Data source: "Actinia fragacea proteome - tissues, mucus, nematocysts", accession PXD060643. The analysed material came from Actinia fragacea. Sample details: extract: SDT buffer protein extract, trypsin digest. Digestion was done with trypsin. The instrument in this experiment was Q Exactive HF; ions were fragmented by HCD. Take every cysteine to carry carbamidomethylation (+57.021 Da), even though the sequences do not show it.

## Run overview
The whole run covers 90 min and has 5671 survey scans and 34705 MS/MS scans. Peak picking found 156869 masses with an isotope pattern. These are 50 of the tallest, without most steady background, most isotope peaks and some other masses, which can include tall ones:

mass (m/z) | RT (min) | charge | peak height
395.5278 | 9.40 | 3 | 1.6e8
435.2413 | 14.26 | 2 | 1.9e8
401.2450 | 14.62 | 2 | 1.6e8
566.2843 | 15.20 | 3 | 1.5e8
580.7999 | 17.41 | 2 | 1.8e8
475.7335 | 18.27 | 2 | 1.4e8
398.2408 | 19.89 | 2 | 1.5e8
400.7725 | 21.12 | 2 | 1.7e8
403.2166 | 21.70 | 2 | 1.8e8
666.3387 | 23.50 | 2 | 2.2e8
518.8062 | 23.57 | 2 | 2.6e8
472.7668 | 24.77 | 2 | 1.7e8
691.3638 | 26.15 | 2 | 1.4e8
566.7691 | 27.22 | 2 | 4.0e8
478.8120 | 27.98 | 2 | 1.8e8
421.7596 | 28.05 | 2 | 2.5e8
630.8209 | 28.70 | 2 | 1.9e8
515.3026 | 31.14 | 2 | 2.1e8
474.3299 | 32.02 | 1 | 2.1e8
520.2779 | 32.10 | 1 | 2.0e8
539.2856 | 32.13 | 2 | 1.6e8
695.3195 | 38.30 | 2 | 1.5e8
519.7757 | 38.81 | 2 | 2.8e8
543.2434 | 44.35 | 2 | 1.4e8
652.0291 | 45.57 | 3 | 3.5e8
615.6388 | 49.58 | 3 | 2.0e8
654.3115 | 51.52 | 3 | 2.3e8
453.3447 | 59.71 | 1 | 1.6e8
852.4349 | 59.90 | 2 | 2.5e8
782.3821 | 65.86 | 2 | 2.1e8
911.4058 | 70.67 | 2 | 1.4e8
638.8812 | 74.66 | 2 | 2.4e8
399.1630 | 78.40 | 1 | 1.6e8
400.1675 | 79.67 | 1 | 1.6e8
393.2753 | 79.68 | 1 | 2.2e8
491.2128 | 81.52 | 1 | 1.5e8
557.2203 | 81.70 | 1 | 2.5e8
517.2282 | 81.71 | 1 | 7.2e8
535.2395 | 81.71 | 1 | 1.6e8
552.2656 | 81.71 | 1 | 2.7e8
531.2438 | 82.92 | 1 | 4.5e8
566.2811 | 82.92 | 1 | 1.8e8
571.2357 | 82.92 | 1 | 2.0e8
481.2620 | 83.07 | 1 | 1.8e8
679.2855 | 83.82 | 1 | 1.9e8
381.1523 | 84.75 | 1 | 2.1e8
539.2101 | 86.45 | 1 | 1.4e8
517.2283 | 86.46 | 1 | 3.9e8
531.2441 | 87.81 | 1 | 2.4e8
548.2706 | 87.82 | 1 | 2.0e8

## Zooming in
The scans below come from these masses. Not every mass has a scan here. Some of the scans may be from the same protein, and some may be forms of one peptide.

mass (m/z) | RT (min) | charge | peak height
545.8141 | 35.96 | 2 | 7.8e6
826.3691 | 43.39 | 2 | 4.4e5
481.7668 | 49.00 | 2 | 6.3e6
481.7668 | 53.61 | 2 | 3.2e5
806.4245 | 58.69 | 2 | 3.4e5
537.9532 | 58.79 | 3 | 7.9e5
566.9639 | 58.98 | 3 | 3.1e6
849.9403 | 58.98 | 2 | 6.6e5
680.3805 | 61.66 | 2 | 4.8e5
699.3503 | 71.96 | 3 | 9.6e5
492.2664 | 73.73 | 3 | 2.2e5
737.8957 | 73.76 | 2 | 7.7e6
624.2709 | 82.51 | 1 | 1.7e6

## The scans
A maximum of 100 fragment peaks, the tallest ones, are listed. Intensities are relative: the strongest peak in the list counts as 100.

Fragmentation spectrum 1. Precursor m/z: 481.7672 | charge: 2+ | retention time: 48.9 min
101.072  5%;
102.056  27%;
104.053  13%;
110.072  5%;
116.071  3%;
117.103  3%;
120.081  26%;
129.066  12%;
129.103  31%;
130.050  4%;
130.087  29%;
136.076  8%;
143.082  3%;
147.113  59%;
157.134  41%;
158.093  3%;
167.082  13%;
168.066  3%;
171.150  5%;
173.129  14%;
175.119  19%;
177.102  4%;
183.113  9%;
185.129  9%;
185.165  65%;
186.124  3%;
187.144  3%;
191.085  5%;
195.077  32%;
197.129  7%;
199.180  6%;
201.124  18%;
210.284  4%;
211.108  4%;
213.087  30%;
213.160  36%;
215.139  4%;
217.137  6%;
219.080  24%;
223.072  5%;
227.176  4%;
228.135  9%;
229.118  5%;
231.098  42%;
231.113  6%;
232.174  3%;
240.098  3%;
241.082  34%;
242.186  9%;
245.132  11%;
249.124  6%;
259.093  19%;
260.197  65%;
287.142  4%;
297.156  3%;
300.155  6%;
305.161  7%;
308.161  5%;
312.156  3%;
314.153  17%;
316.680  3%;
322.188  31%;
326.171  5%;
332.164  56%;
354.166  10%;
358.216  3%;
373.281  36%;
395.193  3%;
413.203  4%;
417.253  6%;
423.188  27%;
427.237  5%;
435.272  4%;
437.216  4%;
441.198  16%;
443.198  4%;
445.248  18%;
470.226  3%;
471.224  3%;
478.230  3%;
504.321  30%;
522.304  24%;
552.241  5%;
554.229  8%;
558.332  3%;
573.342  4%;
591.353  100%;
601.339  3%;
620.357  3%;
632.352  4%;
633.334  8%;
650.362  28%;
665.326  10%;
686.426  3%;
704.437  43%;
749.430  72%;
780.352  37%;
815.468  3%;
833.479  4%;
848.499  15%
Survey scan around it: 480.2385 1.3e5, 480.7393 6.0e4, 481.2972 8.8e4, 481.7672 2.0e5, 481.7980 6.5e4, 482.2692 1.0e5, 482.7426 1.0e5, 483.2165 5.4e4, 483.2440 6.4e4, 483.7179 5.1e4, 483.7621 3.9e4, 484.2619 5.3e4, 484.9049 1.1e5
Ions assigned: 147.113 -> y(1); 260.197 -> y(2); 373.281 -> y(3); 504.321 -> y(4); 591.353 -> y(5); 704.437 -> y(6); 833.479 -> y(7); 259.093 -> b(2); 129.103 -> y(1)-18; 130.087 -> y(1)-17; 242.186 -> y(2)-18; 573.342 -> y(5)-18; 686.426 -> y(6)-18; 815.468 -> y(7)-18; 241.082 -> b(2)-18; 354.166 -> b(3)-18; 441.198 -> b(4)-18; 102.056 -> a(1); 231.098 -> a(2); 314.153 -> LSM-18 internal; 332.164 -> LSM internal; 358.216 -> MLL internal; 445.248 -> LSML internal; 104.053 -> immonium M
Matches:
1) EELSMLLK - very high, 99%
Protein: Calcium-binding protein LPS1-alpha-like (LOC116299632, A0A6P8IDD9, Actinia tenebrosa)

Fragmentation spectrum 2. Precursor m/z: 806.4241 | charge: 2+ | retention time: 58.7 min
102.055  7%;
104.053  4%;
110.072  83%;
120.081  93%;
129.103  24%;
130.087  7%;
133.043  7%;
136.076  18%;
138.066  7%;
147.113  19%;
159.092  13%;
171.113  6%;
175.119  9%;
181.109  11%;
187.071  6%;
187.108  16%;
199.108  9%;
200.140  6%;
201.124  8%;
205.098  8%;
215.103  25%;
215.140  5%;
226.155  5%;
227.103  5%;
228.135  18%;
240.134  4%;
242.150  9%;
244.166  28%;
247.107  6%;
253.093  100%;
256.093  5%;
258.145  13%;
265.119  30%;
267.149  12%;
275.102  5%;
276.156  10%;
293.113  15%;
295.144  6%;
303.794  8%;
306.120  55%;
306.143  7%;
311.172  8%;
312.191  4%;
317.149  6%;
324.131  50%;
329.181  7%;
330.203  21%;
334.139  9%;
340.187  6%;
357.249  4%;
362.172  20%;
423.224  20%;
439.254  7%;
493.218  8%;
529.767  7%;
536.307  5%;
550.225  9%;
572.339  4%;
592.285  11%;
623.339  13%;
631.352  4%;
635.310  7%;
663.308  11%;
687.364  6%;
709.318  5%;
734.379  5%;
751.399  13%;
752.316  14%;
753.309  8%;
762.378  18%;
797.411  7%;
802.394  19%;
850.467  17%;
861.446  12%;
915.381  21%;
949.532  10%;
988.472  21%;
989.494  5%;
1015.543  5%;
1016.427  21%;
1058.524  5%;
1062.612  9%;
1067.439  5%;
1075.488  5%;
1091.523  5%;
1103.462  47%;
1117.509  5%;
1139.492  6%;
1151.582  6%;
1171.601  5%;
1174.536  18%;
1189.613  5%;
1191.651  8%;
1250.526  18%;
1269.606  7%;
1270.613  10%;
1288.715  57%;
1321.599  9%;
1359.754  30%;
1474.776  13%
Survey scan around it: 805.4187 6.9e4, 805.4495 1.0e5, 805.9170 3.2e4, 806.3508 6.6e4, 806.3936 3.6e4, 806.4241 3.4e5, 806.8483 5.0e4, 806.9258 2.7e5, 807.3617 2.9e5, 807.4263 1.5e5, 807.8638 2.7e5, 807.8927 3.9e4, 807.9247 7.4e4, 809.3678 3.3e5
Ions assigned: 147.113 -> y(1); 276.156 -> y(2); 423.224 -> y(3); 536.307 -> y(4); 623.339 -> y(5); 751.399 -> y(6); 850.467 -> y(7); 949.532 -> y(8); 1062.612 -> y(9); 1191.651 -> y(10); 1288.715 -> y(11); 1359.754 -> y(12); 1474.776 -> y(13); 253.093 -> b(2); 324.131 -> b(3); 550.225 -> b(5); 663.308 -> b(6); 762.378 -> b(7); 861.446 -> b(8); 1189.613 -> b(11); 129.103 -> y(1)-18; 130.087 -> y(1)-17; 258.145 -> y(2)-18; 734.379 -> y(6)-17; 306.120 -> b(3)-18; 1058.524 -> b(10)-18; 529.767 -> b(10)-18^2+; 1171.601 -> b(11)-18; 635.310 -> a(6); 797.411 -> parent-18^2+; 187.071 -> DA internal; 199.108 -> PE-28 internal; 200.140 -> VQ-28 internal; 201.124 -> SL internal; 227.103 -> PE internal; 228.135 -> VQ internal; 311.172 -> QSL-18 internal; 329.181 -> QSL internal; 340.187 -> PEI internal; 439.254 -> PEIV internal; 102.055 -> immonium E; 110.072 -> immonium H; 120.081 -> immonium F
Matches:
1) HDAPEIVVQSLFEK - very high, 99%
Protein: Calcium-binding protein LPS1-alpha-like (LOC116299632, A0A6P8IDD9, Actinia tenebrosa)

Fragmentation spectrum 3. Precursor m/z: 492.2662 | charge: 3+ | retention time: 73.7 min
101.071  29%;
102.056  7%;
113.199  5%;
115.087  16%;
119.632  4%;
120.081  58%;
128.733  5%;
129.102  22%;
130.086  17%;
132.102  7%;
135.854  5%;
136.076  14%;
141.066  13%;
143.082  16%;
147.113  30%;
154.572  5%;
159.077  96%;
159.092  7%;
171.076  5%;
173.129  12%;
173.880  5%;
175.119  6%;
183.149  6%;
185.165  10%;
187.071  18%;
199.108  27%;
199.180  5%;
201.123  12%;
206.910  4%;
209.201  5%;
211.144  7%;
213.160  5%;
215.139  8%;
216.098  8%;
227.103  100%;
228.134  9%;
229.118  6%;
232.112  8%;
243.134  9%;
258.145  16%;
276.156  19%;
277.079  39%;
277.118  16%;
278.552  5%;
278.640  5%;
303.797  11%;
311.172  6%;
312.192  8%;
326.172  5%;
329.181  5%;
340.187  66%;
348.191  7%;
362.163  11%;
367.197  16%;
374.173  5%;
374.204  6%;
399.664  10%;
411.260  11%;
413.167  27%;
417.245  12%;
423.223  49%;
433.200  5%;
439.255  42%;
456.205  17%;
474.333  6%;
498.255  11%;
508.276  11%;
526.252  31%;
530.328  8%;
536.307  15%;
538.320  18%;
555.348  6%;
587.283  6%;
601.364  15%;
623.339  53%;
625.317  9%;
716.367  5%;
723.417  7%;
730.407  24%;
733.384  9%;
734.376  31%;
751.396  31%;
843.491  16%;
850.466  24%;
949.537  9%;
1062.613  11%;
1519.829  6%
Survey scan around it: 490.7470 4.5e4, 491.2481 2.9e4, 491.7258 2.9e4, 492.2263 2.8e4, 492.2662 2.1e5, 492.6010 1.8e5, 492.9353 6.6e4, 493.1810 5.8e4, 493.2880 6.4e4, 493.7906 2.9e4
Against scan 2, the neutral mass is about 137.06 Da lighter. Recurring here: scan 2's y(2), y(3), y(4), y(5), y(6), y(7), y(8) and y(9). Moved by the same mass: that scan's b(3) to 187.071 (b(2) here), b(5) to 413.167 (b(4) here), b(6) to 526.252 (b(5) here), b(7) to 625.317 (b(6) here).
Ions assigned: 147.113 -> y(1); 276.156 -> y(2); 423.223 -> y(3); 536.307 -> y(4); 623.339 -> y(5); 751.396 -> y(6); 850.466 -> y(7); 949.537 -> y(8); 1062.613 -> y(9); 187.071 -> b(2); 413.167 -> b(4); 526.252 -> b(5); 625.317 -> b(6); 129.102 -> y(1)-18; 130.086 -> y(1)-17; 258.145 -> y(2)-18; 733.384 -> y(6)-18; 734.376 -> y(6)-17; 367.197 -> y(6)-18^2+; 159.077 -> a(2); 498.255 -> a(5); 173.129 -> SL-28 internal; 185.165 -> IV-28 internal; 199.108 -> PE-28 internal; 201.123 -> SL internal; 213.160 -> IV internal; 215.139 -> EI-28 internal; 216.098 -> QS internal; 227.103 -> PE internal; 228.134 -> VQ internal; 243.134 -> EI internal; 277.118 -> FE internal; 311.172 -> QSL-18 internal; 329.181 -> QSL internal; 340.187 -> PEI internal; 348.191 -> SLF internal; 439.255 -> PEIV internal; 538.320 -> PEIVV internal; 101.071 -> immonium Q; 102.056 -> immonium E; 120.081 -> immonium F
Matches:
1) DAPEIVVQSLFEK - very high, 99%
Protein: Calcium-binding protein LPS1-alpha-like (LOC116299632, A0A6P8IDD9, Actinia tenebrosa)

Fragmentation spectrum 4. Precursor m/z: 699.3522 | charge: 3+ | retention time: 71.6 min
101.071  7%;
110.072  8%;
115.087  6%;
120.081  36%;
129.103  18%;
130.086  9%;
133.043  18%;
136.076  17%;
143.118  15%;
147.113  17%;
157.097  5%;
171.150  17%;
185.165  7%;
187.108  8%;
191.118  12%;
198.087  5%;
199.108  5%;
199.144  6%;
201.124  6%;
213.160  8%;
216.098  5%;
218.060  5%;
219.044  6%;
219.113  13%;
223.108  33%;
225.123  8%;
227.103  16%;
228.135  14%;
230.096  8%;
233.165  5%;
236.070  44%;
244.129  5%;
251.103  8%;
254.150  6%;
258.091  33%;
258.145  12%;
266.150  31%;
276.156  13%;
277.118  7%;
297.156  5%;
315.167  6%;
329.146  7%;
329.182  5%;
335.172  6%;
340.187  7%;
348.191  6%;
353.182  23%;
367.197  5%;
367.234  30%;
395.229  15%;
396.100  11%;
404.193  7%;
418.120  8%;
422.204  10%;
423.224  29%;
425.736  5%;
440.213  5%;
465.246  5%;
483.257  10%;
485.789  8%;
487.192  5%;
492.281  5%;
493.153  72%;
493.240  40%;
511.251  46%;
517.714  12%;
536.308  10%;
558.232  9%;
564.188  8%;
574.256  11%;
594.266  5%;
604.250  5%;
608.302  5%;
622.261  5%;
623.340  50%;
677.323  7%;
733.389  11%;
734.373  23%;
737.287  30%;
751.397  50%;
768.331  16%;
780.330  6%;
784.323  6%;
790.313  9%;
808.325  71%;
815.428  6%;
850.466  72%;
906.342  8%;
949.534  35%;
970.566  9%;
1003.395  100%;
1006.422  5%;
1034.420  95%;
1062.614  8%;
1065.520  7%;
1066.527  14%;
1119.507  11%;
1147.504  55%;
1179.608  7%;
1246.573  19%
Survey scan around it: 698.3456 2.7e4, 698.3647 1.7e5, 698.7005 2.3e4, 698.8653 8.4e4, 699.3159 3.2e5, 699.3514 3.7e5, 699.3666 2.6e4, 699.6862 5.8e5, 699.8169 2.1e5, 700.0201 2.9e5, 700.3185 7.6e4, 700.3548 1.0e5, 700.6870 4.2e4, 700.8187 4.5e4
Compared with scan 2, the neutral mass is about 484.20 Da heavier. Shared peaks include that scan's y(2), y(3), y(4), y(5), y(6), y(7), y(8) and y(9). Shifted by that mass: that scan's b(2) to 737.287 (b(6) here), b(3) to 808.325 (b(7) here), b(5) to 1034.420 (b(9) here), b(6) to 1147.504 (b(10) here), b(7) to 1246.573 (b(11) here).
Ions assigned: 147.113 -> y(1); 276.156 -> y(2); 423.224 -> y(3); 536.308 -> y(4); 623.340 -> y(5); 751.397 -> y(6); 850.466 -> y(7); 425.736 -> y(7)^2+; 949.534 -> y(8); 1062.614 -> y(9); 251.103 -> b(2); 622.261 -> b(5); 737.287 -> b(6); 808.325 -> b(7); 1034.420 -> b(9); 517.714 -> b(9)^2+; 1147.504 -> b(10); 574.256 -> b(10)^2+; 1246.573 -> b(11); 129.103 -> y(1)-18; 130.086 -> y(1)-17; 258.145 -> y(2)-18; 733.389 -> y(6)-18; 734.373 -> y(6)-17; 367.197 -> y(6)-18^2+; 604.250 -> b(5)-18; 790.313 -> b(7)-18; 223.108 -> a(2); 594.266 -> a(5); 780.330 -> a(7); 1006.422 -> a(9); 1119.507 -> a(10); 171.150 -> VV-28 internal; 185.165 -> IV-28 internal; 198.087 -> QS-18 internal; 199.108 -> PE-28 internal; 199.144 -> VV internal; 201.124 -> SL internal; 213.160 -> IV internal; 216.098 -> QS internal; 227.103 -> PE internal; 228.135 -> VQ internal; 277.118 -> FE internal; 297.156 -> VQS-18 internal; 315.167 -> VQS internal; 329.182 -> QSL internal; 340.187 -> PEI internal; 348.191 -> SLF internal; 487.192 -> FSHD internal; 101.071 -> immonium Q; 110.072 -> immonium H; 120.081 -> immonium F; 136.076 -> immonium Y
Matches:
1) SYFSHDAPEIVVQSLFEK - very high, 99%
Protein: Calcium-binding protein LPS1-alpha-like (LOC116299632, A0A6P8IDD9, Actinia tenebrosa)

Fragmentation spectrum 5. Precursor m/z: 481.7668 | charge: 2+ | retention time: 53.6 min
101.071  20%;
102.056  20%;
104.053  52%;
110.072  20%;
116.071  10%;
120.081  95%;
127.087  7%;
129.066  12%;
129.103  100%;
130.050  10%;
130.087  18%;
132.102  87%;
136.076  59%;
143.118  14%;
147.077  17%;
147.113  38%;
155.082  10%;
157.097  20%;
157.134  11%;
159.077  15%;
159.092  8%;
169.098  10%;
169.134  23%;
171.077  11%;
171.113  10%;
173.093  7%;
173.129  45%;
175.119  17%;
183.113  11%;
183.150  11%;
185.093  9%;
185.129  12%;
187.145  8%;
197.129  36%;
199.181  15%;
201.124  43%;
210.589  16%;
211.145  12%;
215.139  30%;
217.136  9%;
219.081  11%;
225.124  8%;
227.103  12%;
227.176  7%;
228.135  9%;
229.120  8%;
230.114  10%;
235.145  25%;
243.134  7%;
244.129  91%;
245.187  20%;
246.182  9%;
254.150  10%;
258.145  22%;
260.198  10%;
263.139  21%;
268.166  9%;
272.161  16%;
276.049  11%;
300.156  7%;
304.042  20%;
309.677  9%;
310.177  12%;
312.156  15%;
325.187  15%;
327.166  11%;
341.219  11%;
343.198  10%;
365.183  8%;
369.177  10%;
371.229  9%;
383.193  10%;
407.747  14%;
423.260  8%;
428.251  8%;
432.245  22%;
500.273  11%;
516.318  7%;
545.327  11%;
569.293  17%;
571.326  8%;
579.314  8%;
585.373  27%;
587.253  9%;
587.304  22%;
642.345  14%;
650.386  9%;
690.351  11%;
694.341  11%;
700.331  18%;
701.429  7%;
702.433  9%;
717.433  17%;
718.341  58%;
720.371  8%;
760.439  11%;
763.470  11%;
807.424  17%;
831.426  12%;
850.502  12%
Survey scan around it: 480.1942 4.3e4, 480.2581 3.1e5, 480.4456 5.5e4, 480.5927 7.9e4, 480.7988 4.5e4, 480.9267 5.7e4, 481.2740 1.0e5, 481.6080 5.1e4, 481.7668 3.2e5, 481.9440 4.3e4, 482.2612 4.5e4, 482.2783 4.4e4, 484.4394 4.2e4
Ions assigned: 132.102 -> y(1); 245.187 -> y(2); 258.145 -> b(2); 500.273 -> b(4); 587.304 -> b(5); 718.341 -> b(6); 831.426 -> b(7); 227.176 -> y(2)-18; 369.177 -> b(3)-18; 569.293 -> b(5)-18; 700.331 -> b(6)-18; 690.351 -> a(6); 102.056 -> immonium E; 104.053 -> immonium M
Matches:
1) KEELSMLL - very high, 98%
Protein: Calcium-binding protein LPS1-alpha-like (LOC116299632, A0A6P8IDD9, Actinia tenebrosa)

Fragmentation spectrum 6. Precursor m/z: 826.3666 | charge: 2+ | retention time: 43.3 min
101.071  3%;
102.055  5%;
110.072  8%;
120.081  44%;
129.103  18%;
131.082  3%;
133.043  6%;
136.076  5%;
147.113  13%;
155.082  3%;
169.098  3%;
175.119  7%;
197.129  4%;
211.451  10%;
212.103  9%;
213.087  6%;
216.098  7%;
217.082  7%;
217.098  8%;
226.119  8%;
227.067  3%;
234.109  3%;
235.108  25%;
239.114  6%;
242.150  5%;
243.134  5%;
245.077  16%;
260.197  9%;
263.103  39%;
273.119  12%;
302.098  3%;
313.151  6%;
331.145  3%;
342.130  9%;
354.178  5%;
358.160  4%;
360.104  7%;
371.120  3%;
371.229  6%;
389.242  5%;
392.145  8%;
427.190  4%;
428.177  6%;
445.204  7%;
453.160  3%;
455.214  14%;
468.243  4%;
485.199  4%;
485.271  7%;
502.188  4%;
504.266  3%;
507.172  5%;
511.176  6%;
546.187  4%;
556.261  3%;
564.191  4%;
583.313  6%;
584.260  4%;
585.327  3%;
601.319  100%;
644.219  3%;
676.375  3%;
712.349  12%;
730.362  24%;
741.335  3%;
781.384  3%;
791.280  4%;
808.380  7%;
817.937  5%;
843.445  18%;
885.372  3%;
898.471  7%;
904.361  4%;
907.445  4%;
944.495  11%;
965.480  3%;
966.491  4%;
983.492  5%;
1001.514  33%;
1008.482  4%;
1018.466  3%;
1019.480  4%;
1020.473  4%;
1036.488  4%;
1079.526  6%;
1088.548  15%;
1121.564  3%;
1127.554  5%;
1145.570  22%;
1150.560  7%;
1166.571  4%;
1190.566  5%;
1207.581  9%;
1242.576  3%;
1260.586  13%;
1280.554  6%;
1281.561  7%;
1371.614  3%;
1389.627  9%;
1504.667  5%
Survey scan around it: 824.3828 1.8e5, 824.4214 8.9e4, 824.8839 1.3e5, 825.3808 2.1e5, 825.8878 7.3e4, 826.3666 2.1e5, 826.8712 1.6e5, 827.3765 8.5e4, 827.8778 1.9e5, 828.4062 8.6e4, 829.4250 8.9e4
Ions assigned: 147.113 -> y(1); 260.197 -> y(2); 389.242 -> y(3); 504.266 -> y(4); 601.319 -> y(5); 730.362 -> y(6); 843.445 -> y(7); 944.495 -> y(8); 1001.514 -> y(9); 1088.548 -> y(10); 1145.570 -> y(11); 1260.586 -> y(12); 1389.627 -> y(13); 1504.667 -> y(14); 263.103 -> b(2); 392.145 -> b(3); 507.172 -> b(4); 564.191 -> b(5); 129.103 -> y(1)-18; 371.229 -> y(3)-18; 583.313 -> y(5)-18; 712.349 -> y(6)-18; 1127.554 -> y(11)-18; 1242.576 -> y(12)-18; 546.187 -> b(5)-18; 791.280 -> b(8)-18; 904.361 -> b(9)-18; 235.108 -> a(2); 213.087 -> PD internal; 217.082 -> DE-28 internal; 227.067 -> DE-18 internal; 243.134 -> IE internal; 245.077 -> DE internal; 302.098 -> EDG internal; 342.130 -> EPD internal; 358.160 -> DEL internal; 360.104 -> DED internal; 455.214 -> IEPD internal; 102.055 -> immonium E; 120.081 -> immonium F
Matches:
1) FDEDGSGTIEPDELK - high, 90%
Protein: Calcium-binding protein LPS1-alpha-like (LOC116299632, A0A6P8IDD9, Actinia tenebrosa)

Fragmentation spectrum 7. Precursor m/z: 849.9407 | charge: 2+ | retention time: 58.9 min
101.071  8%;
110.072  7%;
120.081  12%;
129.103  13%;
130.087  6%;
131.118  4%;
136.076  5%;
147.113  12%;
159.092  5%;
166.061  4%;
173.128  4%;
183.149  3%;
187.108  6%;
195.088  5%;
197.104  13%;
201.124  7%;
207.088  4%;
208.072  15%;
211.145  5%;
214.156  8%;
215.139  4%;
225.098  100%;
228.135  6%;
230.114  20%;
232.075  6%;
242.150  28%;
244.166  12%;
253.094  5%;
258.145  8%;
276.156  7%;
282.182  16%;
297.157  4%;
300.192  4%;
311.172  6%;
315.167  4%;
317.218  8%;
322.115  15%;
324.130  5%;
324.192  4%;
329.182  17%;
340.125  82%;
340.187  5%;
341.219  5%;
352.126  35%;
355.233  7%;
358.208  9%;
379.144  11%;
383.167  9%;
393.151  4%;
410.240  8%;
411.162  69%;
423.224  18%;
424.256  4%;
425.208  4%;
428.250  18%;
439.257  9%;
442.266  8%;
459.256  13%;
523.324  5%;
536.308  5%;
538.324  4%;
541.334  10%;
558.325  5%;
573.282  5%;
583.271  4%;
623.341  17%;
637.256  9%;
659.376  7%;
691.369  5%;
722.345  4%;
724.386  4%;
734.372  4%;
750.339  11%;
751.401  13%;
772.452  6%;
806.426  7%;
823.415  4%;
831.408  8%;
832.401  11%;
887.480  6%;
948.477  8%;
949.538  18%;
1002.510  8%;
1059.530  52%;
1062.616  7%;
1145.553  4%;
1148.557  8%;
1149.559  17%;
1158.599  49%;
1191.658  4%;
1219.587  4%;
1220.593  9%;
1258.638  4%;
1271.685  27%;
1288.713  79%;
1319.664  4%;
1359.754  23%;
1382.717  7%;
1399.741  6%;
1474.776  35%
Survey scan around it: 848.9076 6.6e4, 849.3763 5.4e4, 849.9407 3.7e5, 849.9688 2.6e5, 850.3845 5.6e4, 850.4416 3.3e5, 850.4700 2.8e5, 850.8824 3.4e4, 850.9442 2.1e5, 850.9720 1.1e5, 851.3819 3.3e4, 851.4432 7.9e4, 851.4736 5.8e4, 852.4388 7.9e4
Relative to scan 2, the neutral mass is about 87.03 Da heavier. Recurring here: that scan's y(5), y(6), y(8), y(9), y(10), y(11), y(12) and y(13). Shifted by that mass: scan 2's b(2) to 340.125 (b(3) here), b(3) to 411.162 (b(4) here), b(5) to 637.256 (b(6) here), b(6) to 750.339 (b(7) here), b(8) to 948.477 (b(9) here).
Ions assigned: 147.113 -> y(1); 276.156 -> y(2); 423.224 -> y(3); 536.308 -> y(4); 623.341 -> y(5); 751.401 -> y(6); 949.538 -> y(8); 1062.616 -> y(9); 1191.658 -> y(10); 1288.713 -> y(11); 1359.754 -> y(12); 1474.776 -> y(13); 806.426 -> y(14)^2+; 225.098 -> b(2); 340.125 -> b(3); 411.162 -> b(4); 637.256 -> b(6); 750.339 -> b(7); 425.208 -> b(8)^2+; 948.477 -> b(9); 129.103 -> y(1)-18; 130.087 -> y(1)-17; 258.145 -> y(2)-18; 734.372 -> y(6)-17; 1271.685 -> y(11)-17; 207.088 -> b(2)-18; 322.115 -> b(3)-18; 393.151 -> b(4)-18; 831.408 -> b(8)-18; 1145.553 -> b(11)-18; 573.282 -> b(11)-18^2+; 1258.638 -> b(12)-18; 197.104 -> a(2); 383.167 -> a(4); 722.345 -> a(7); 173.128 -> SL-28 internal; 201.124 -> SL internal; 228.135 -> VQ internal; 253.094 -> HD internal; 297.157 -> VQS-18 internal; 311.172 -> QSL-18 internal; 315.167 -> VQS internal; 324.130 -> HDA internal; 329.182 -> QSL internal; 340.187 -> PEI internal; 428.250 -> VQSL internal; 439.257 -> PEIV internal; 538.324 -> PEIVV internal; 101.071 -> immonium Q; 110.072 -> immonium H; 120.081 -> immonium F
Matches:
1) SHDAPEIVVQSLFEK - very high, 99%
Protein: Calcium-binding protein LPS1-alpha-like (LOC116299632, A0A6P8IDD9, Actinia tenebrosa)

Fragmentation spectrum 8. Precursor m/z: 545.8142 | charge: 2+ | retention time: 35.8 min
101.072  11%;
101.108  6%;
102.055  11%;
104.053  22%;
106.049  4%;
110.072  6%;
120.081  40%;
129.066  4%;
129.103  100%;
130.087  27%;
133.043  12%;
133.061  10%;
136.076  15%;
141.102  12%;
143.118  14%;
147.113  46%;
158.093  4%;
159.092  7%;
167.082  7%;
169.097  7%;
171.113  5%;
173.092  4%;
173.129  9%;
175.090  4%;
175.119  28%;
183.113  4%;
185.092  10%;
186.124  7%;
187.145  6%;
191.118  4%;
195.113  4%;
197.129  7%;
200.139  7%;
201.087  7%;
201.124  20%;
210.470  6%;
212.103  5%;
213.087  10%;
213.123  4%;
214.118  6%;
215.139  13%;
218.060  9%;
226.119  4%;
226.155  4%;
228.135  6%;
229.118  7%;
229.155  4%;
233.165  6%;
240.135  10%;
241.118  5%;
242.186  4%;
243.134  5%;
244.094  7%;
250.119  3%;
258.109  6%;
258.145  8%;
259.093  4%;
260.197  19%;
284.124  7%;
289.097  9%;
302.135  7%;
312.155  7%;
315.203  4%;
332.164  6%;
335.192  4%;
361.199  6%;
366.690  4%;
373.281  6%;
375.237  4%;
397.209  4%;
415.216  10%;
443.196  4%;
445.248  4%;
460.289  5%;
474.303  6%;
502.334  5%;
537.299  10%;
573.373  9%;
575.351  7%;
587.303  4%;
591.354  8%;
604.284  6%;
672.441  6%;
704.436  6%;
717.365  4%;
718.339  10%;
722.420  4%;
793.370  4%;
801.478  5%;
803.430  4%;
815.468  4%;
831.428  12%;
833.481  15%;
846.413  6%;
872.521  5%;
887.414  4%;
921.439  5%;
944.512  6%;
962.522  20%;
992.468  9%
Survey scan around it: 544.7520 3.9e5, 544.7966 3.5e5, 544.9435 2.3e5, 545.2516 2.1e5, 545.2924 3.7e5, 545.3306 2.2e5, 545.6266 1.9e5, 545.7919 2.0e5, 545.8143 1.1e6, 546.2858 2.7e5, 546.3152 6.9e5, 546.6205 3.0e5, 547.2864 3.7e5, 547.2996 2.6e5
Compared with scan 1, this peptide measures about 128.09 Da heavier. Shared peaks include scan 1's y(1), y(2), y(3), y(5), y(6) and y(7).
Ions assigned: 147.113 -> y(1); 260.197 -> y(2); 373.281 -> y(3); 591.354 -> y(5); 704.436 -> y(6); 833.481 -> y(7); 962.522 -> y(8); 258.145 -> b(2); 587.303 -> b(5); 718.339 -> b(6); 831.428 -> b(7); 944.512 -> b(8); 129.103 -> y(1)-18; 130.087 -> y(1)-17; 242.186 -> y(2)-18; 815.468 -> y(7)-18; 240.135 -> b(2)-18; 241.118 -> b(2)-17; 101.108 -> a(1); 803.430 -> a(7); 537.299 -> parent-17^2+; 332.164 -> LSM internal; 445.248 -> LSML internal; 102.055 -> immonium E; 104.053 -> immonium M
Matches:
1) KEELSMLLK - very high, 99%
Protein: Calcium-binding protein LPS1-alpha-like (LOC116299632, A0A6P8IDD9, Actinia tenebrosa)
Another precursor seems to contribute: GLTKEPCEFTVVTR [z=3] - 171.113 -> b(2); 175.119 -> y(1); 375.237 -> y(3); 474.303 -> y(4); 575.351 -> y(5); 722.420 -> y(6)

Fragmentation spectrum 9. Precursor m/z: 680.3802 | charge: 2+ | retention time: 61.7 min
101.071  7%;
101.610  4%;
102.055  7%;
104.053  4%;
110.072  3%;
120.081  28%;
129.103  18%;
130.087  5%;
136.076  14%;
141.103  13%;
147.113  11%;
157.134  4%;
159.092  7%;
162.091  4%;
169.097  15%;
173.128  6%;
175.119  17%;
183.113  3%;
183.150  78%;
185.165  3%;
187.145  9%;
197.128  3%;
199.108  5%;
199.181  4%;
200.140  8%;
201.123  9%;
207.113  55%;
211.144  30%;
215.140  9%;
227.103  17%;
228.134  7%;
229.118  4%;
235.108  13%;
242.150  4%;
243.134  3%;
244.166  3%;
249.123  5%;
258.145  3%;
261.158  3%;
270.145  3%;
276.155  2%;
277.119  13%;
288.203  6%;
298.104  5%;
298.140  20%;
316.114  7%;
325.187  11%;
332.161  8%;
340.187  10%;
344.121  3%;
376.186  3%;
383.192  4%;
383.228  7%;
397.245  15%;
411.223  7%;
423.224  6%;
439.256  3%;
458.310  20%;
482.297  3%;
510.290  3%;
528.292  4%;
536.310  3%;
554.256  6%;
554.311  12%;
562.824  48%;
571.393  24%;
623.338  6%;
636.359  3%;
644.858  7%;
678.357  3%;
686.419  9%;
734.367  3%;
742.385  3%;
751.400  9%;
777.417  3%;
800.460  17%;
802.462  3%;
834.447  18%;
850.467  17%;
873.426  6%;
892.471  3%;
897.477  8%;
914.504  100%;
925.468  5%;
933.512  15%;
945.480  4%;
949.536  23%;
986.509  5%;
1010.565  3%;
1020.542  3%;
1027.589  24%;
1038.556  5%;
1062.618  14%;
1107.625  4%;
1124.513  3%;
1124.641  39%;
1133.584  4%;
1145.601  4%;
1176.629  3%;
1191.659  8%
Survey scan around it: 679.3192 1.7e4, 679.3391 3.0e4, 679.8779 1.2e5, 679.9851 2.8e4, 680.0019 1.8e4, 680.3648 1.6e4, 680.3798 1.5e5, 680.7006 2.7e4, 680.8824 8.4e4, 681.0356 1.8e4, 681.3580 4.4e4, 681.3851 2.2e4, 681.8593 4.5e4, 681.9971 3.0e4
Relative to scan 3, the neutral mass is about 115.03 Da lighter. Recurring here: that scan's y(2), y(3), y(4), y(5), y(6), y(7), y(8) and y(9). Shifted by that mass: that scan's b(4) to 298.140 (b(3) here), b(5) to 411.223 (b(4) here), b(6) to 510.290 (b(5) here).
Ions assigned: 147.113 -> y(1); 276.155 -> y(2); 423.224 -> y(3); 536.310 -> y(4); 623.338 -> y(5); 751.400 -> y(6); 850.467 -> y(7); 949.536 -> y(8); 1062.618 -> y(9); 1191.659 -> y(10); 644.858 -> y(11)^2+; 169.097 -> b(2); 298.140 -> b(3); 411.223 -> b(4); 510.290 -> b(5); 129.103 -> y(1)-18; 130.087 -> y(1)-17; 258.145 -> y(2)-18; 734.367 -> y(6)-17; 141.103 -> a(2); 270.145 -> a(3); 383.228 -> a(4); 482.297 -> a(5); 101.071 -> immonium Q; 102.055 -> immonium E; 120.081 -> immonium F
Matches:
1) APEIVVQSLFEK - very high, 99%
Protein: Calcium-binding protein LPS1-alpha-like (LOC116299632, A0A6P8IDD9, Actinia tenebrosa)
Another precursor seems to contribute: SFPINNDIGLLR [z=2] - 175.119 -> y(1); 235.108 -> b(2); 288.203 -> y(2); 332.161 -> b(3); 458.310 -> y(4); 571.393 -> y(5); 686.419 -> y(6); 800.460 -> y(7); 914.504 -> y(8); 1027.589 -> y(9); 1124.641 -> y(10)

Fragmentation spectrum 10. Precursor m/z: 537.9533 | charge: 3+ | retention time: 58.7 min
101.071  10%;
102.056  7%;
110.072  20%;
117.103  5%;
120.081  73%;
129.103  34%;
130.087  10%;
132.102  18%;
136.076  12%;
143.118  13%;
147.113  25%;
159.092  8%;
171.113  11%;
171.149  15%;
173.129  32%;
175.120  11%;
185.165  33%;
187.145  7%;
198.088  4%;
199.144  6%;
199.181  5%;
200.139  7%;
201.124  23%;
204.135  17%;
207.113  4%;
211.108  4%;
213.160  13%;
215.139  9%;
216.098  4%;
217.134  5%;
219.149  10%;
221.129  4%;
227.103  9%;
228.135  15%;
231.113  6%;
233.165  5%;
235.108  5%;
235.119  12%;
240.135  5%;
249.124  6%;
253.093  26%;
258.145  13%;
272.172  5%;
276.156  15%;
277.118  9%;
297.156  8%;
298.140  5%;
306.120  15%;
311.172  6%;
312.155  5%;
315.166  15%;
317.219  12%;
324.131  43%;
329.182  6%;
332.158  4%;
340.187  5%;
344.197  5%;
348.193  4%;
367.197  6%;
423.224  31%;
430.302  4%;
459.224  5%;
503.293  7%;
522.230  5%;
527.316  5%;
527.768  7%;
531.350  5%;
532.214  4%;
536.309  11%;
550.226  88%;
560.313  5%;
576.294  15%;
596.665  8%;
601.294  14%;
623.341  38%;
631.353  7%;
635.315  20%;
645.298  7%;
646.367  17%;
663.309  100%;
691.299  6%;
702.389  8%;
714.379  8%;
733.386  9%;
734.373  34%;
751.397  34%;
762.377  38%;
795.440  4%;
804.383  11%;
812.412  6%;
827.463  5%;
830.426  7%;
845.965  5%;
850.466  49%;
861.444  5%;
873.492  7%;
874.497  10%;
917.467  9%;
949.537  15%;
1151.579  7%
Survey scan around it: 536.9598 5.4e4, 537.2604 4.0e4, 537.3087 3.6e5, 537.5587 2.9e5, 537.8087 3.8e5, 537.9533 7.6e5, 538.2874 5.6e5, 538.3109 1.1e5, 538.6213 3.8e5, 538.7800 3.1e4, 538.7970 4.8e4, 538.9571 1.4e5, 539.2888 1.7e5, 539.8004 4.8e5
The same neutral mass as scan 2, at another charge and at about the same time. Shared peaks include scan 2's y(1), y(2), y(3), y(4), y(5), y(6), y(7) and y(8).
Ions assigned: 147.113 -> y(1); 276.156 -> y(2); 423.224 -> y(3); 536.309 -> y(4); 623.341 -> y(5); 751.397 -> y(6); 850.466 -> y(7); 949.537 -> y(8); 253.093 -> b(2); 324.131 -> b(3); 550.226 -> b(5); 663.309 -> b(6); 332.158 -> b(6)^2+; 762.377 -> b(7); 861.444 -> b(8); 129.103 -> y(1)-18; 130.087 -> y(1)-17; 258.145 -> y(2)-18; 733.386 -> y(6)-18; 734.373 -> y(6)-17; 367.197 -> y(6)-18^2+; 306.120 -> b(3)-18; 532.214 -> b(5)-18; 645.298 -> b(6)-18; 522.230 -> a(5); 635.315 -> a(6); 171.149 -> VV-28 internal; 173.129 -> SL-28 internal; 185.165 -> IV-28 internal; 198.088 -> QS-18 internal; 199.144 -> VV internal; 200.139 -> VQ-28 internal; 201.124 -> SL internal; 213.160 -> IV internal; 216.098 -> QS internal; 227.103 -> PE internal; 228.135 -> VQ internal; 249.124 -> FE-28 internal; 277.118 -> FE internal; 297.156 -> VQS-18 internal; 298.140 -> APE internal; 311.172 -> QSL-18 internal; 315.166 -> VQS internal; 329.182 -> QSL internal; 340.187 -> PEI internal; 348.193 -> SLF internal; 101.071 -> immonium Q; 102.056 -> immonium E; 110.072 -> immonium H; 120.081 -> immonium F
Matches:
1) HDAPEIVVQSLFEK - very high, 99%
Protein: Calcium-binding protein LPS1-alpha-like (LOC116299632, A0A6P8IDD9, Actinia tenebrosa)

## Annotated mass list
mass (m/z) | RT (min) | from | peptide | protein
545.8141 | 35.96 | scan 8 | KEELSMLLK | Calcium-binding protein LPS1-alpha-like (A0A6P8IDD9)
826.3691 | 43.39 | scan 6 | FDEDGSGTIEPDELK | Calcium-binding protein LPS1-alpha-like (A0A6P8IDD9)
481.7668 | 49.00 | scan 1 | EELSMLLK | Calcium-binding protein LPS1-alpha-like (A0A6P8IDD9)
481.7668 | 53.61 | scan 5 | KEELSMLL | Calcium-binding protein LPS1-alpha-like (A0A6P8IDD9)
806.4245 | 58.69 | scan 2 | HDAPEIVVQSLFEK | Calcium-binding protein LPS1-alpha-like (A0A6P8IDD9)
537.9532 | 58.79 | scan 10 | HDAPEIVVQSLFEK | Calcium-binding protein LPS1-alpha-like (A0A6P8IDD9)
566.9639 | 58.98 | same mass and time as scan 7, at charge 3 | SHDAPEIVVQSLFEK | Calcium-binding protein LPS1-alpha-like (A0A6P8IDD9)
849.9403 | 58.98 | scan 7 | SHDAPEIVVQSLFEK | Calcium-binding protein LPS1-alpha-like (A0A6P8IDD9)
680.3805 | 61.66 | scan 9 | APEIVVQSLFEK | Calcium-binding protein LPS1-alpha-like (A0A6P8IDD9)
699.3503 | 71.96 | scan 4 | SYFSHDAPEIVVQSLFEK | Calcium-binding protein LPS1-alpha-like (A0A6P8IDD9)
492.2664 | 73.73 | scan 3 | DAPEIVVQSLFEK | Calcium-binding protein LPS1-alpha-like (A0A6P8IDD9)
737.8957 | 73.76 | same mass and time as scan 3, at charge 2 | DAPEIVVQSLFEK | Calcium-binding protein LPS1-alpha-like (A0A6P8IDD9)
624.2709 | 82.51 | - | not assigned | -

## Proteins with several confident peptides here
- Scans 1, 2, 3, 4, 5, 6, 7, 8, 9 and 10: 9 peptides of Calcium-binding protein LPS1-alpha-like (LOC116299632, A0A6P8IDD9, Actinia tenebrosa). These scans cover residues 6-23, 34-42 and 395-409 of its 453 residues.